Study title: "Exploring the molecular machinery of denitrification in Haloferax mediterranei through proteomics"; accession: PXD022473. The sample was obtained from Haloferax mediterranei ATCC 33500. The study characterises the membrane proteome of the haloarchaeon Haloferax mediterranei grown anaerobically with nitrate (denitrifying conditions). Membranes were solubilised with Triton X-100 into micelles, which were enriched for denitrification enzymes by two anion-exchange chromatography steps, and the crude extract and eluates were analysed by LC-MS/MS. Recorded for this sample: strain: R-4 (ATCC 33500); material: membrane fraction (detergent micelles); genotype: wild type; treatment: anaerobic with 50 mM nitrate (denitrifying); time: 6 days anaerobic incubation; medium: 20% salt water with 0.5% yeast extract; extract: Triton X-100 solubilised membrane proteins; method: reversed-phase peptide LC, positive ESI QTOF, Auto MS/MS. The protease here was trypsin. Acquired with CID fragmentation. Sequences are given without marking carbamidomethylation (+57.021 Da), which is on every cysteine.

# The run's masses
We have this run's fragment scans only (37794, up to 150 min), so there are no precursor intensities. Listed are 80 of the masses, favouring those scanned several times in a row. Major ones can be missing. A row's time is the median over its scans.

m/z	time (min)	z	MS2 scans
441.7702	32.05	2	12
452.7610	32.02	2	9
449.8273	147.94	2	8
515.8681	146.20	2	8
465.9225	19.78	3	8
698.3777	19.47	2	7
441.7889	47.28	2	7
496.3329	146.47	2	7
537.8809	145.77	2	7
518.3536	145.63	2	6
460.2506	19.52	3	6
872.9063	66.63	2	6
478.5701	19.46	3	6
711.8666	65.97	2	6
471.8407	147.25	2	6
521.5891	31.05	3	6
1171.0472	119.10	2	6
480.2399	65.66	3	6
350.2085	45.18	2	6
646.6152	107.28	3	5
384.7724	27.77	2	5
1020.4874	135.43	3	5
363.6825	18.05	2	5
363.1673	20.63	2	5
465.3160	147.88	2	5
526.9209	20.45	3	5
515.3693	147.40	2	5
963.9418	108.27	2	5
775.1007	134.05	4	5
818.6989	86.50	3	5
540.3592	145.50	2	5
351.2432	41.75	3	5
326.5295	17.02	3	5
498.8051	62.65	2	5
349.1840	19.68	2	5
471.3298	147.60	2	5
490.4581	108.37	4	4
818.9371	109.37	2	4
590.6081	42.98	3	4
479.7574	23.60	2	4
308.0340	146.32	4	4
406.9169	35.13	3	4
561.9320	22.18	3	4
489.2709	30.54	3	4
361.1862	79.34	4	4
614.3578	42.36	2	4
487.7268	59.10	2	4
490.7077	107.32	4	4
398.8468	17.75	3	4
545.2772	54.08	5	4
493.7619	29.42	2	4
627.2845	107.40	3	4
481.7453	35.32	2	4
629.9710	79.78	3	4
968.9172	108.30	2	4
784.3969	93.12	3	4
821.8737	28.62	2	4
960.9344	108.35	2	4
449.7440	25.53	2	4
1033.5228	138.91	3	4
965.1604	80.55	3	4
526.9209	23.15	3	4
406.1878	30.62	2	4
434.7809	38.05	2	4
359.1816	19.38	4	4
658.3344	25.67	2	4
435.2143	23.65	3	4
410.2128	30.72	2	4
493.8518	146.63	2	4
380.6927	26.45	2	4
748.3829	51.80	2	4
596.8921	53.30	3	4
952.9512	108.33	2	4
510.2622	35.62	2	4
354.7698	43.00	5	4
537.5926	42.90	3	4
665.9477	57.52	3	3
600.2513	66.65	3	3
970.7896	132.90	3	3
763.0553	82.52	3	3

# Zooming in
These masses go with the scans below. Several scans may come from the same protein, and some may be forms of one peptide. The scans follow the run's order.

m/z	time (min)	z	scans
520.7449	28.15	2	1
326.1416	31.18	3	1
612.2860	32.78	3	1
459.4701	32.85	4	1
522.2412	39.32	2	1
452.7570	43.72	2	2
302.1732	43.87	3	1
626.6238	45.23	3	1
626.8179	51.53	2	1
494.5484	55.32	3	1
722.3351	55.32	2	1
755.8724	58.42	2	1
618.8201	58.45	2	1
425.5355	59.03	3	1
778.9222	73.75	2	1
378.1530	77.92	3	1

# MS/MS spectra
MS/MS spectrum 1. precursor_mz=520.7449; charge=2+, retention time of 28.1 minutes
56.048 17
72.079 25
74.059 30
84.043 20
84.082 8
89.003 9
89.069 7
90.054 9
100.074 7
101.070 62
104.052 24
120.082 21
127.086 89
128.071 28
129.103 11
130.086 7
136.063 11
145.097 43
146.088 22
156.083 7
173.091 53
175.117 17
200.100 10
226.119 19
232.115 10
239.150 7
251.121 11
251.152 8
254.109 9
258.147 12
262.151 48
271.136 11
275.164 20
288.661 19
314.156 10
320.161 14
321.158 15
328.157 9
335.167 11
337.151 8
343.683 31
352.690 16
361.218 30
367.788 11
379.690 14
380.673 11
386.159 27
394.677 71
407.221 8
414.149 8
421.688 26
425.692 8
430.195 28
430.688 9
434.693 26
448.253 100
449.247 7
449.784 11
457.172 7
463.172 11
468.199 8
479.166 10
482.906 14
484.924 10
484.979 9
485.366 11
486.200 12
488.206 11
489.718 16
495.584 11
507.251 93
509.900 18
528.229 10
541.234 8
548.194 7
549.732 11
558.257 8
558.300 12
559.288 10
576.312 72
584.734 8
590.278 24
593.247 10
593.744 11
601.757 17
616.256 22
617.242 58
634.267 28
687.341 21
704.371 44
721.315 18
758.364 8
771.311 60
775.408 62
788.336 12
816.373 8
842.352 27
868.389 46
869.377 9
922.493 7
Sequence: TAFMEDAQK
Conf.: probable
Alternative assignments: nothing close
Source protein: Nucleotide pyrophosphatase (HFX_0702, I3R2G5)
Annotated peaks: a1 74.059 | imm(E-H2O) 84.043 | imm(K-NH3) 84.082 | imm(Q) 101.070 | imm(M) 104.052 | imm(F) 120.082 | y1-H2O 129.103 | y1-NH3 130.086 | a2 145.097 | b2 173.091 | y2-NH3 258.147 | b3 320.161 | y7-H2O²⁺ 425.692 | y7²⁺ 434.693 | y5 590.278 | y6 721.315 | y7 868.389

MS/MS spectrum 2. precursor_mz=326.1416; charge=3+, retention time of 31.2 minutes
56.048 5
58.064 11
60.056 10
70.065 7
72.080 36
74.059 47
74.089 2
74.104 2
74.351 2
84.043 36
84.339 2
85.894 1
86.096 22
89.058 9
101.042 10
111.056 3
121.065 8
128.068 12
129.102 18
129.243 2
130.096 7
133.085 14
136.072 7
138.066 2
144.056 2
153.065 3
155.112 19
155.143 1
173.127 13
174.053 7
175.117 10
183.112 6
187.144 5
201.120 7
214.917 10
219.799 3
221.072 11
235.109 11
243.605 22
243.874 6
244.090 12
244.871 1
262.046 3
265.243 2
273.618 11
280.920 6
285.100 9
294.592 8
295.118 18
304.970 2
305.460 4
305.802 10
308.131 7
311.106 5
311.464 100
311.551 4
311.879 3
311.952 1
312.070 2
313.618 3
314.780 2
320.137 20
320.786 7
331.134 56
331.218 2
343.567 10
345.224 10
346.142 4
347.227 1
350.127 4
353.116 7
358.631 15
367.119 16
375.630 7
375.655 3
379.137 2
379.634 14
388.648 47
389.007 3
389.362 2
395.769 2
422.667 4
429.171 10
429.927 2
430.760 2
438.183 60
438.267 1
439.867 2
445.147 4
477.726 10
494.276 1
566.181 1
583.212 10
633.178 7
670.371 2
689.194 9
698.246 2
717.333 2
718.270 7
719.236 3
Sequence: TVDDYIGR + a calcium ion in place of two protons (+37.947 Da) (site open)
Conf.: likely
Alternative assignments: nothing close
Source protein: Nucleotide pyrophosphatase (HFX_0702, I3R2G5), if the peptide is right
Annotated peaks: imm(V) 72.080 | a1 74.059 | imm(L/I) 86.096 | a2 173.127 | y1 175.117 | b2-H2O 183.112 | b2 201.120 | precursor-H2O³⁺ 320.137 | y5²⁺ 331.134 | y3 345.224 | y6²⁺ 388.648 | y7-H2O²⁺ 429.171 | y7²⁺ 438.183

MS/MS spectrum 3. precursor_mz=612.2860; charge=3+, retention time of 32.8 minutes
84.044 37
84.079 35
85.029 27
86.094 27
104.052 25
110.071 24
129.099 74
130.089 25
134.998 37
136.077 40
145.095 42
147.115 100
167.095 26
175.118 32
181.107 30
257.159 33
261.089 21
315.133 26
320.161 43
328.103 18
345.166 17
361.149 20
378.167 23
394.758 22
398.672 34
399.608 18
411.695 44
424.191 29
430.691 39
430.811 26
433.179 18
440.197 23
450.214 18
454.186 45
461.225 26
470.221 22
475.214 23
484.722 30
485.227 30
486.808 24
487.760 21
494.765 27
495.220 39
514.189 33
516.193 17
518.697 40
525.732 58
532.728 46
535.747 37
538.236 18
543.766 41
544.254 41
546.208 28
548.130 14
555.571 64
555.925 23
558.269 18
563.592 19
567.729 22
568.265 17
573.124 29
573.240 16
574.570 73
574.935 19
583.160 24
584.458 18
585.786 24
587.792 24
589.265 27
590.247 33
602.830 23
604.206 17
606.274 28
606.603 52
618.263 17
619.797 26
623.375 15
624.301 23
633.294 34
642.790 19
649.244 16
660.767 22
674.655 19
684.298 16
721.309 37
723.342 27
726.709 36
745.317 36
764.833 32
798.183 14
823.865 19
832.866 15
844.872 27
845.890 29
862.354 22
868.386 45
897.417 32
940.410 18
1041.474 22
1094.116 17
Sequence: LGHDEDKTAFMEDAQK
Conf.: probable
Alternative assignments: nothing close
Source protein: Nucleotide pyrophosphatase (HFX_0702, I3R2G5)
Annotated peaks: imm(E-H2O) 84.044 | imm(L/I) 86.094 | imm(M) 104.052 | imm(H) 110.071 | y1 147.115 | y2-H2O 257.159 | b8-NH3²⁺ 440.197 | y8²⁺ 470.221 | b9-H2O²⁺ 475.214 | y5-NH3 573.240 | precursor-H2O³⁺ 606.274 | precursor-NH3³⁺ 606.603 | y11-H2O²⁺ 633.294 | y6 721.309 | b13²⁺ 745.317 | y14-H2O²⁺ 823.865 | y14²⁺ 832.866 | b15²⁺ 844.872 | y7 868.386

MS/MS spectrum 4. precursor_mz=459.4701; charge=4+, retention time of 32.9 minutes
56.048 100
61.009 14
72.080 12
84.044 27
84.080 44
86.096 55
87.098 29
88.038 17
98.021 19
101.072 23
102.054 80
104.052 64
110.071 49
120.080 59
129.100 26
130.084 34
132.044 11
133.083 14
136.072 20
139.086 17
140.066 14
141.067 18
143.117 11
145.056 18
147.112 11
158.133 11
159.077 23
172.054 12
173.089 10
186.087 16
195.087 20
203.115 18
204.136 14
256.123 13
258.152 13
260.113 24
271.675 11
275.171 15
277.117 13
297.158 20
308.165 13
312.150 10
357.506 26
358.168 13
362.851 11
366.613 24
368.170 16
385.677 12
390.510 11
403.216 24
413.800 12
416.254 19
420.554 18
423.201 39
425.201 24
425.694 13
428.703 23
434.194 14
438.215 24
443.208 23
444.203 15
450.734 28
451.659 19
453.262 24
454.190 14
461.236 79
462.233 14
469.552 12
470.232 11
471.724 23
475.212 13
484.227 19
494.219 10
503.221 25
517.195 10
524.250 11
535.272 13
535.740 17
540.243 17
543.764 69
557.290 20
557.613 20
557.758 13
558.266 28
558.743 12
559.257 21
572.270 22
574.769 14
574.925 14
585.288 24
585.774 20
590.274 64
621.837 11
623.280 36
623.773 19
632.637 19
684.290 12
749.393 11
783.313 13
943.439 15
Sequence: LGHDEDKTAFMEDAQK
Conf.: probable
Alternative assignments: nothing close
Source protein: Nucleotide pyrophosphatase (HFX_0702, I3R2G5)
Annotated peaks: imm(E-H2O) 84.044 | imm(K-NH3) 84.080 | imm(L/I) 86.096 | imm(D) 88.038 | imm(Q) 101.072 | imm(E) 102.054 | imm(M) 104.052 | imm(H) 110.071 | imm(F) 120.080 | y1-NH3 130.084 | a2 143.117 | y1 147.112 | y2 275.171 | b4 423.201 | y7-H2O²⁺ 425.694 | y4-NH3 444.203 | y4 461.236 | b9²⁺ 484.227 | b10²⁺ 557.758 | y5-H2O 572.270 | y5 590.274 | b11²⁺ 623.280

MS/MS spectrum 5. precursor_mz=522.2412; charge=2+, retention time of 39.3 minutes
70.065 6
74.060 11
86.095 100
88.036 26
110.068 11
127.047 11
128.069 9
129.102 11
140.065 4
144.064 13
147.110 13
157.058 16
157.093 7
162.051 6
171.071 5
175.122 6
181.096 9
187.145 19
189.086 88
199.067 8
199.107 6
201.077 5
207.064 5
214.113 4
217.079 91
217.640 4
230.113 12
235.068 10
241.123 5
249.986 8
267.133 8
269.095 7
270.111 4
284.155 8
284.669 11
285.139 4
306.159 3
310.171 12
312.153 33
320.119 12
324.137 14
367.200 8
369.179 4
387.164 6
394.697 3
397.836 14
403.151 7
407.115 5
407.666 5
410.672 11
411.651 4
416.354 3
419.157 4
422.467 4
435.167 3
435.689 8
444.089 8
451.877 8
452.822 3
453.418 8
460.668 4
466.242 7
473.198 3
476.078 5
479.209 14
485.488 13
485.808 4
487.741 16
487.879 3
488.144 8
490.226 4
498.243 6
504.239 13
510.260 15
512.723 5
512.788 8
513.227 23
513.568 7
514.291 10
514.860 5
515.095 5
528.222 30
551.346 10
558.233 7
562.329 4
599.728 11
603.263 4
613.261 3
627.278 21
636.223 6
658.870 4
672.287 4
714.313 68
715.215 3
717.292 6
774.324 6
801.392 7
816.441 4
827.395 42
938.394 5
Sequence: DTLSEMGYK
Conf.: confident
Alternative assignments: nothing close
Source protein: Nucleotide pyrophosphatase (HFX_0702, I3R2G5)
Annotated peaks: imm(T) 74.060 | imm(L/I) 86.095 | y1-H2O 129.102 | y1 147.110 | a2 189.086 | b2 217.079 | y2 310.171 | b3-H2O 312.153 | y3 367.200 | y4 498.243 | precursor-H2O²⁺ 513.227 | b5-H2O 528.222 | y5 627.278 | y6 714.313 | y7 827.395

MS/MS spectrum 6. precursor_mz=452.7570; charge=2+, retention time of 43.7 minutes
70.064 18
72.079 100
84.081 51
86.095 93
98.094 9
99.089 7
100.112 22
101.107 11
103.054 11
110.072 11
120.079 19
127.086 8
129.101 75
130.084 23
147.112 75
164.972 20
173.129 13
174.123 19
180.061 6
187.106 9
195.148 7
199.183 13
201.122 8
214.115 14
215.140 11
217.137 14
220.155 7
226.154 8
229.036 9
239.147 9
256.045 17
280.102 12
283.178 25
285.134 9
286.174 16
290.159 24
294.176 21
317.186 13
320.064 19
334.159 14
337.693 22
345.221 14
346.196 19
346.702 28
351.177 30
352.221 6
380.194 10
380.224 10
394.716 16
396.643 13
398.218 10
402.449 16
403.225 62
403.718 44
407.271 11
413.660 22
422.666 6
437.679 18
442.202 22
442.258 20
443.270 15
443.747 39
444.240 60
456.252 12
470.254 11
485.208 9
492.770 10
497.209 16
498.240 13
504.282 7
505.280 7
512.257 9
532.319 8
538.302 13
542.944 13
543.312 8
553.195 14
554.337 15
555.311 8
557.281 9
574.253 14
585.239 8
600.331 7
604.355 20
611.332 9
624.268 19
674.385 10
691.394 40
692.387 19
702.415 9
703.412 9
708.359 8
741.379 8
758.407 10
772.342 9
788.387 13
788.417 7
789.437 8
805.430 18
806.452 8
Sequence: VNHFLFK
Conf.: confident
Alternative assignments: nothing close
Source protein: Nucleotide pyrophosphatase (HFX_0702, I3R2G5)
Annotated peaks: imm(V) 72.079 | imm(K-NH3) 84.081 | imm(L/I) 86.095 | imm(K) 101.107 | imm(H) 110.072 | imm(F) 120.079 | y1-H2O 129.101 | y1-NH3 130.084 | y1 147.112 | b2 214.115 | y2 294.176 | y5-NH3²⁺ 337.693 | y5²⁺ 346.196 | b3 351.177 | int. HFL 398.218 | y6²⁺ 403.225 | y3 407.271 | precursor-H2O²⁺ 443.747 | precursor-NH3²⁺ 444.240 | b4 498.240 | int. NHFL 512.257 | y4 554.337 | b5 611.332 | y5 691.394 | b6-NH3 741.379 | b6 758.407 | y6-NH3 788.417 | y6 805.430

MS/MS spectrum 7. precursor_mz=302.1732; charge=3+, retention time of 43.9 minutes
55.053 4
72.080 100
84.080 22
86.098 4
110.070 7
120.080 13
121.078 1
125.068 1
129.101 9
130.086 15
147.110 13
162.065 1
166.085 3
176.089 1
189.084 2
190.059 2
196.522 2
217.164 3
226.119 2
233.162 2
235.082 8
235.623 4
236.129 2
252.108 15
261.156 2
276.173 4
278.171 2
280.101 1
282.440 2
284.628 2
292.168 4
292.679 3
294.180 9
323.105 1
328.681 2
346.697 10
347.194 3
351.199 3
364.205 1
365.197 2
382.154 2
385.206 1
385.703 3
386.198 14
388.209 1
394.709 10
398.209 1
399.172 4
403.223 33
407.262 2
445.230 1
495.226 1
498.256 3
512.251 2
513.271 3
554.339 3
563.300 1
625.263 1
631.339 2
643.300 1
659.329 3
The same neutral mass as scan 6, in a different charge state and at about the same time. The peaks in common include scan 6's y1, y2, y3, y4 and y6²⁺.
Sequence: VNHFLFK
Conf.: confident
Alternative assignments: nothing close
Source protein: Nucleotide pyrophosphatase (HFX_0702, I3R2G5)
Annotated peaks: imm(V) 72.080 | imm(K-NH3) 84.080 | imm(L/I) 86.098 | imm(H) 110.070 | imm(F) 120.080 | y1-H2O 129.101 | y1-NH3 130.086 | y1 147.110 | b3²⁺ 176.089 | int. NH 252.108 | y2 294.180 | y6-NH3²⁺ 394.709 | y6²⁺ 403.223 | y3 407.262 | b4 498.256 | y4 554.339

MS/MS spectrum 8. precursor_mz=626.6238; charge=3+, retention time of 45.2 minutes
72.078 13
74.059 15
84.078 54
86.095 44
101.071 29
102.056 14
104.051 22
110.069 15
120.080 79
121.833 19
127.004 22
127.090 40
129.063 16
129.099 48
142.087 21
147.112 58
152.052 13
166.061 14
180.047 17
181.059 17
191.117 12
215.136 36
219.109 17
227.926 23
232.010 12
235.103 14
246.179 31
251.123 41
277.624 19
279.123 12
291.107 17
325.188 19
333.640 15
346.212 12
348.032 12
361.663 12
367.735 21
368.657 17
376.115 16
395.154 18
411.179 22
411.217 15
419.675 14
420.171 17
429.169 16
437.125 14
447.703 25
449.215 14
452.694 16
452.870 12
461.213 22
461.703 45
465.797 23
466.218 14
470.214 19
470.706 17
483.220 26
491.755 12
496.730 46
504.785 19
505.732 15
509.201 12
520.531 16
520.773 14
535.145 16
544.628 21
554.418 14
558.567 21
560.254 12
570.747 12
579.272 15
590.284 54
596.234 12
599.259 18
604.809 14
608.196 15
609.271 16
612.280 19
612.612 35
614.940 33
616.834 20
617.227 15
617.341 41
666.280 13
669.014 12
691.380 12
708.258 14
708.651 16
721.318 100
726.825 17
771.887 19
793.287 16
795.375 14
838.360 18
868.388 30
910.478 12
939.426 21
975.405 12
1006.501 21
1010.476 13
Sequence: unassigned

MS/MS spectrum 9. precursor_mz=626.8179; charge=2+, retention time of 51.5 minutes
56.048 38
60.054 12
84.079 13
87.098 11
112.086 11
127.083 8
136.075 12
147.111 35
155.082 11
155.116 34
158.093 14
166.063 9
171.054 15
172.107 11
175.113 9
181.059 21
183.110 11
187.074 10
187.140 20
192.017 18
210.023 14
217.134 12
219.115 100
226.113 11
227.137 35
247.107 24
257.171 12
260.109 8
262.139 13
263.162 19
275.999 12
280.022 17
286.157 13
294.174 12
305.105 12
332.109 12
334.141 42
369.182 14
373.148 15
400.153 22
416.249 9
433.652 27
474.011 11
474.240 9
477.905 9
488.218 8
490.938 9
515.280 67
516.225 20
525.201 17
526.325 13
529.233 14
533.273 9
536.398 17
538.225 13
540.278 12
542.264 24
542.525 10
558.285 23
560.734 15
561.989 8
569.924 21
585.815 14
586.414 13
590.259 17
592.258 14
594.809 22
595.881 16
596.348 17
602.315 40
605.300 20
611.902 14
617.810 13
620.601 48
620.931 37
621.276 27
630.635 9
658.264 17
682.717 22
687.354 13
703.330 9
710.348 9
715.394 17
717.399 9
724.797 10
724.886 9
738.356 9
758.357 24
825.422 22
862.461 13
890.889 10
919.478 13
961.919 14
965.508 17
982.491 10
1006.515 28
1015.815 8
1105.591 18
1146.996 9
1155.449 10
Sequence: M(ox)VSGFLSPGVDK
Conf.: confident
Alternative assignments: nothing close
Source protein: Nucleotide pyrophosphatase (HFX_0702, I3R2G5)
Annotated peaks: y1 147.111 | b2-CH4SO 183.110 | a2 219.115 | b2 247.107 | y2 262.139 | b3 334.141 | b4-H2O 373.148 | y5 515.280 | b5 538.225 | precursor-CH4SO²⁺ 594.809 | y6 602.315 | precursor-H2O²⁺ 617.810 | a7 710.348 | y7 715.394 | b7 738.356 | y8 862.461 | y9 919.478 | y10 1006.515 | y11 1105.591

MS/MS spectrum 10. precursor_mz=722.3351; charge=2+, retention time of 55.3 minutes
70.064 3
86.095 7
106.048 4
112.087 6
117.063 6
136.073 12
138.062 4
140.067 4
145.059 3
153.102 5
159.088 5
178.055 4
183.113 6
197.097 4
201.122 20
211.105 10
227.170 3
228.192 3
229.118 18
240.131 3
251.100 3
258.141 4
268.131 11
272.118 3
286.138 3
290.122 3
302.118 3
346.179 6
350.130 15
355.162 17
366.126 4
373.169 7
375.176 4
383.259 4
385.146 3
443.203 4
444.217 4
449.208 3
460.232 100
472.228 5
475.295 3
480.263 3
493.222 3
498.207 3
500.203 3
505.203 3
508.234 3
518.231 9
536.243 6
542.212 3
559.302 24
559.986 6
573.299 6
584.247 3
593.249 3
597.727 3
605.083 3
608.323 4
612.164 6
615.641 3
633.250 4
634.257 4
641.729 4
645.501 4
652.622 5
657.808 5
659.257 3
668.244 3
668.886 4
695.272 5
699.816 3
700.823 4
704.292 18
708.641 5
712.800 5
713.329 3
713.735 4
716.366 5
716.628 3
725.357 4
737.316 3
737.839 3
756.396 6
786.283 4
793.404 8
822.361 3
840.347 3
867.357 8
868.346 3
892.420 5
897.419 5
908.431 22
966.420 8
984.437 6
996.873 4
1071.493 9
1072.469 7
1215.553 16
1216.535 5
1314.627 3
Sequence: EVGSYDAYVPMGR
Conf.: confident
Alternative assignments: nothing close
Source protein: Nucleotide pyrophosphatase (HFX_0702, I3R2G5)
Annotated peaks: imm(P) 70.064 | imm(R-NH3) 112.087 | imm(Y) 136.073 | a2 201.122 | b2-H2O 211.105 | b2 229.118 | a3 258.141 | b3-H2O 268.131 | b3 286.138 | b4-H2O 355.162 | b4 373.169 | y4-NH3 443.203 | y4 460.232 | b5-H2O 518.231 | b5 536.243 | y5 559.302 | b6-H2O 633.250 | y12²⁺ 657.808 | b7-H2O 704.292 | precursor-H2O²⁺ 713.329 | y7 793.404 | b8-H2O 867.357 | y8 908.431 | b9-H2O 966.420 | b9 984.437 | y9 1071.493 | y11 1215.553 | y12 1314.627

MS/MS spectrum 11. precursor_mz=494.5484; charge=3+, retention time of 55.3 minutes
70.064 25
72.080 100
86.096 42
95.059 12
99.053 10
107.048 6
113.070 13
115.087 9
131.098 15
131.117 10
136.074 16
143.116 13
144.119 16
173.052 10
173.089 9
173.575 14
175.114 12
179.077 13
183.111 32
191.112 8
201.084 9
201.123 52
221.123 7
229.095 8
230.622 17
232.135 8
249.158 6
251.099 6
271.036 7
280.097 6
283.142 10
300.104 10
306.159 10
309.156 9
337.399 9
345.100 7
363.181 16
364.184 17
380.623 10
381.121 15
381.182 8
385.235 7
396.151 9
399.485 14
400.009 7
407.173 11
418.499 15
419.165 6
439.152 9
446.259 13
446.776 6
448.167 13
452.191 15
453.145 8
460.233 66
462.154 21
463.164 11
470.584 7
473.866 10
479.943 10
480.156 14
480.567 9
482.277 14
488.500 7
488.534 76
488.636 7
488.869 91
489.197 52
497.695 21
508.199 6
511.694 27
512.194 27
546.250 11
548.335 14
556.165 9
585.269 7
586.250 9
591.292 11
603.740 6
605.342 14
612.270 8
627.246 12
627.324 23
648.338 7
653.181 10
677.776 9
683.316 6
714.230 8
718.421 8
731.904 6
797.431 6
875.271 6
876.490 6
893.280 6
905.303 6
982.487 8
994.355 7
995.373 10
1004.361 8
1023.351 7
Sequence: unknown

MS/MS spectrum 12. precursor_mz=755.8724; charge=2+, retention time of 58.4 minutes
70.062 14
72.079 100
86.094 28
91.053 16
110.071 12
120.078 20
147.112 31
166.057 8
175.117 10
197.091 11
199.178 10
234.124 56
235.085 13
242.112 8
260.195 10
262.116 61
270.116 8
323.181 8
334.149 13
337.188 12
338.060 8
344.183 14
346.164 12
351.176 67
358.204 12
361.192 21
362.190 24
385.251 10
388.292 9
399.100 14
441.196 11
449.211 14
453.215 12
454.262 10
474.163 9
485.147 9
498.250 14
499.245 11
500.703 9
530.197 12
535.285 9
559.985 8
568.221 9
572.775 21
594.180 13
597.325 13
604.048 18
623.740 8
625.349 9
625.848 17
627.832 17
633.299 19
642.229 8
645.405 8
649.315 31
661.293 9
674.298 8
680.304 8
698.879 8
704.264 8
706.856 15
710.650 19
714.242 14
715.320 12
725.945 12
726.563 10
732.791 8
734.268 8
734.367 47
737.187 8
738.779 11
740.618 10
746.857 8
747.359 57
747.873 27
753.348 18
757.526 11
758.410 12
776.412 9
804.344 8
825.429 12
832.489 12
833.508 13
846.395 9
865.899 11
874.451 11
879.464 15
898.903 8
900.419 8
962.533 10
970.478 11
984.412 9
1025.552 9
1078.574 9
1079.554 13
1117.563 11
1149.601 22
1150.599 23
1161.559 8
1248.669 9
Compared with scan 6, the neutral mass is about 606.23 Da heavier. Recurring here: that scan's b3 and b4. Moved by the same mass, divided by the ion's charge: scan 6's y1 to 753.348 (y5 here), y2 to 900.419 (y6 here), y5²⁺ to 649.315 (y9²⁺ here).
Sequence: VNHFLFK(carb)DYER
Conf.: possible
Alternative assignments: nothing close
Source protein: Nucleotide pyrophosphatase (HFX_0702, I3R2G5), if the peptide is right
Annotated peaks: imm(V) 72.079 | imm(L/I) 86.094 | imm(H) 110.071 | imm(F) 120.078 | y1 175.117 | b2-NH3 197.091 | a3 323.181 | b3-NH3 334.149 | b3 351.176 | y3-H2O 449.211 | b4 498.250 | y9²⁺ 649.315 | precursor-H2O²⁺ 746.857 | precursor-NH3²⁺ 747.359 | y5 753.348 | y6 900.419

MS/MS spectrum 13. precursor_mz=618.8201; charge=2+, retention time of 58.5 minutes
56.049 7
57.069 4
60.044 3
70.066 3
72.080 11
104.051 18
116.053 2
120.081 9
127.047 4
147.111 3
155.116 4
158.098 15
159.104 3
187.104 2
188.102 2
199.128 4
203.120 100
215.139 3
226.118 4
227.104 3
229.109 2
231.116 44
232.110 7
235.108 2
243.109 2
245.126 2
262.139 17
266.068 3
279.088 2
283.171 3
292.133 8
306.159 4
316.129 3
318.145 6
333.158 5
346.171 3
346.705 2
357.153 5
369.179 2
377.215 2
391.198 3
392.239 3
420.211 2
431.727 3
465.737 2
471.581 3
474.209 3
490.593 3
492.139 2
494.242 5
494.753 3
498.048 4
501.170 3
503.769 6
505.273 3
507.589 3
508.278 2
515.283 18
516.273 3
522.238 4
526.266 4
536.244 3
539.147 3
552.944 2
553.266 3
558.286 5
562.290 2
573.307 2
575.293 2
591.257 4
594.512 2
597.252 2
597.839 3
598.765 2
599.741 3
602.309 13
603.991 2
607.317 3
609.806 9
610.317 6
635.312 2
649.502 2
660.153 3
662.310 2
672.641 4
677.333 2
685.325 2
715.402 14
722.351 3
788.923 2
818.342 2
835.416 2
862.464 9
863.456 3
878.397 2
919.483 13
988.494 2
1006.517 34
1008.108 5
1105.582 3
Relative to scan 9, this peptide measures about 16.00 Da lighter. Recurring here: scan 9's y2, y5, y6, y7, y8, y9, y10 and y11. Shifted by that mass: that scan's b2 to 231.116, b3 to 318.145, b5 to 522.238, b7 to 722.351.
Sequence: MVSGFLSPGVDK
Conf.: confident
Alternative assignments: nothing close
Source protein: Nucleotide pyrophosphatase (HFX_0702, I3R2G5)
Annotated peaks: imm(S) 60.044 | imm(P) 70.066 | imm(V) 72.080 | imm(M) 104.051 | imm(F) 120.081 | y1 147.111 | a2 203.120 | b2 231.116 | y2 262.139 | b3 318.145 | b4-H2O 357.153 | int. PGVD 369.179 | int. VSGF 391.198 | a5 494.242 | y10-H2O²⁺ 494.753 | y10²⁺ 503.769 | y5 515.283 | b5 522.238 | y6 602.309 | precursor-H2O²⁺ 609.806 | precursor-NH3²⁺ 610.317 | b6 635.312 | y7 715.402 | b7 722.351 | y8 862.464 | y9 919.483 | y10-H2O 988.494 | y10 1006.517 | y11 1105.582

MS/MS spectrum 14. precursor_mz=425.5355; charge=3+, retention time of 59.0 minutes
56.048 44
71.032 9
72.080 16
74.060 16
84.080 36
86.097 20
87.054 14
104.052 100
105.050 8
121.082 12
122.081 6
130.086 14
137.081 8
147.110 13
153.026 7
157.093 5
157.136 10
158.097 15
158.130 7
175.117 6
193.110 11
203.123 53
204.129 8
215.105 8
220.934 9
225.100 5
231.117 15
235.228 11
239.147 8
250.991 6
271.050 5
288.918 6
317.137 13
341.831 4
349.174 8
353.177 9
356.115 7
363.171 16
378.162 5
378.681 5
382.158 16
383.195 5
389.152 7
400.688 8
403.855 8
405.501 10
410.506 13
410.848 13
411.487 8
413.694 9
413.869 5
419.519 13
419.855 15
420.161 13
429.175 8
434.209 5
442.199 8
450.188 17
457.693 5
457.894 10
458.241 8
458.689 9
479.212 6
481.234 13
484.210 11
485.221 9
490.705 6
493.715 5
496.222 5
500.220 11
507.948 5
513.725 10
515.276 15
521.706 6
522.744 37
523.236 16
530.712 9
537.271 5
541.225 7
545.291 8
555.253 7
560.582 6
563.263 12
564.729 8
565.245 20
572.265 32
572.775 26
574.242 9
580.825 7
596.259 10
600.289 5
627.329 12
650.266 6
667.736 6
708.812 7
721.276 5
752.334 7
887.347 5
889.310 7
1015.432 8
Sequence: unidentified

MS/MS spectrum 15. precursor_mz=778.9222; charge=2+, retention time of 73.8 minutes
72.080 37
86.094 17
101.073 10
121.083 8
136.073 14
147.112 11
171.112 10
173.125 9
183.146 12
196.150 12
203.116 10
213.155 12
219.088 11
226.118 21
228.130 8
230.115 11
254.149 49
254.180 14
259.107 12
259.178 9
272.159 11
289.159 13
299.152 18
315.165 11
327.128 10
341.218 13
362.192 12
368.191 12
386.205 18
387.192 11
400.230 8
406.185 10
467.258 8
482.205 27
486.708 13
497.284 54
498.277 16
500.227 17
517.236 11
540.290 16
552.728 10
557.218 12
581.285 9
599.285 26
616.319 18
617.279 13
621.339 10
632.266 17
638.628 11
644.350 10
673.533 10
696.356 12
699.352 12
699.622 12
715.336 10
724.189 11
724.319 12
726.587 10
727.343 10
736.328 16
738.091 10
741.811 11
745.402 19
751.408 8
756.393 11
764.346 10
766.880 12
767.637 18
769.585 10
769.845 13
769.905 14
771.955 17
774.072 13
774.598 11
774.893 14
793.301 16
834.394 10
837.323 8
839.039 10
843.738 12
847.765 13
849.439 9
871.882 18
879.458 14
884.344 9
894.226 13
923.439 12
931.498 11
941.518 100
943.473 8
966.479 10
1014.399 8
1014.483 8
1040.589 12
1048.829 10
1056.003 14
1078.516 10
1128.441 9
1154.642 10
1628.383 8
Sequence: ATVMNVPVTFPPQR
Conf.: confident
Alternative assignments: nothing close
Source protein: Nucleotide pyrophosphatase (HFX_0702, I3R2G5)
Annotated peaks: imm(V) 72.080 | b3-H2O 254.149 | b3 272.159 | y3 400.230 | y4 497.284 | b5-NH3 500.227 | b5 517.236 | b6-NH3 599.285 | b6 616.319 | y5 644.350 | y6 745.402 | precursor-H2O²⁺ 769.905 | y8 941.518 | y9 1040.589 | y10 1154.642

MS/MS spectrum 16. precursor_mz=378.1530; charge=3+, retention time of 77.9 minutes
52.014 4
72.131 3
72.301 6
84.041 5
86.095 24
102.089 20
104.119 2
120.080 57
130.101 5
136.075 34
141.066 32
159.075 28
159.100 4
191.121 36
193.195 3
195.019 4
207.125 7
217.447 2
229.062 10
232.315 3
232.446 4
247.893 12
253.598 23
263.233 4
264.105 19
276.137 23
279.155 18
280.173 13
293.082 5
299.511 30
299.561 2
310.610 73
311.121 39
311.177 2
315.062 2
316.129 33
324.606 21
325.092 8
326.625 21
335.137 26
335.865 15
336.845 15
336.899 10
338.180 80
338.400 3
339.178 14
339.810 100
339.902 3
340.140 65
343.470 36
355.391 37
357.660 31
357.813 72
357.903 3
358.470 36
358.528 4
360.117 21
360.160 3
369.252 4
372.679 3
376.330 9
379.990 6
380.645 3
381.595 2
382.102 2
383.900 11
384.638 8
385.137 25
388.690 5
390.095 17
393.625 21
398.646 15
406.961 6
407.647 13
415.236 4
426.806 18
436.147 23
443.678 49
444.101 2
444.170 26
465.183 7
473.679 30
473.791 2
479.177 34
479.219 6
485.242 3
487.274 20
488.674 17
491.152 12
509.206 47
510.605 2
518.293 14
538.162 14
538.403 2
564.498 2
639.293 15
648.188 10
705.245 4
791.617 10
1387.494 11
Sequence: unidentified

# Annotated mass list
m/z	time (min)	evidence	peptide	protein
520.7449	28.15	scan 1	TAFMEDAQK	Nucleotide pyrophosphatase (I3R2G5)
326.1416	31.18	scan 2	TVDDYIGR + a calcium ion in place of two protons (+37.947 Da) (site open) (uncertain)	Nucleotide pyrophosphatase (I3R2G5), if the peptide is right
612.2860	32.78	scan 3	LGHDEDKTAFMEDAQK	Nucleotide pyrophosphatase (I3R2G5)
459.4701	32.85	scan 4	LGHDEDKTAFMEDAQK	Nucleotide pyrophosphatase (I3R2G5)
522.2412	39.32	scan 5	DTLSEMGYK	Nucleotide pyrophosphatase (I3R2G5)
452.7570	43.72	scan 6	VNHFLFK	Nucleotide pyrophosphatase (I3R2G5)
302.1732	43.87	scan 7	VNHFLFK	Nucleotide pyrophosphatase (I3R2G5)
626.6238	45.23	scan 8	unassigned	-
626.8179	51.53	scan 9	M(ox)VSGFLSPGVDK	Nucleotide pyrophosphatase (I3R2G5)
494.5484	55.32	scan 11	unassigned	-
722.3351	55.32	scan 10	EVGSYDAYVPMGR	Nucleotide pyrophosphatase (I3R2G5)
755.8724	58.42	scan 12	VNHFLFK(carb)DYER (uncertain)	Nucleotide pyrophosphatase (I3R2G5), if the peptide is right
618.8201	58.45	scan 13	MVSGFLSPGVDK	Nucleotide pyrophosphatase (I3R2G5)
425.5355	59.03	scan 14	unassigned	-
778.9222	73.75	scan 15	ATVMNVPVTFPPQR	Nucleotide pyrophosphatase (I3R2G5)
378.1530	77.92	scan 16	unassigned	-

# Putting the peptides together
- Scans 1, 3, 4, 5, 6, 7, 9, 10, 13 and 15: 7 peptides of Nucleotide pyrophosphatase (HFX_0702, I3R2G5). These scans cover residues 83-95, 113-126, 131-142, 151-159, 166-181 and 212-218 of its 449 residues. Scans 2 and 12 may belong here too.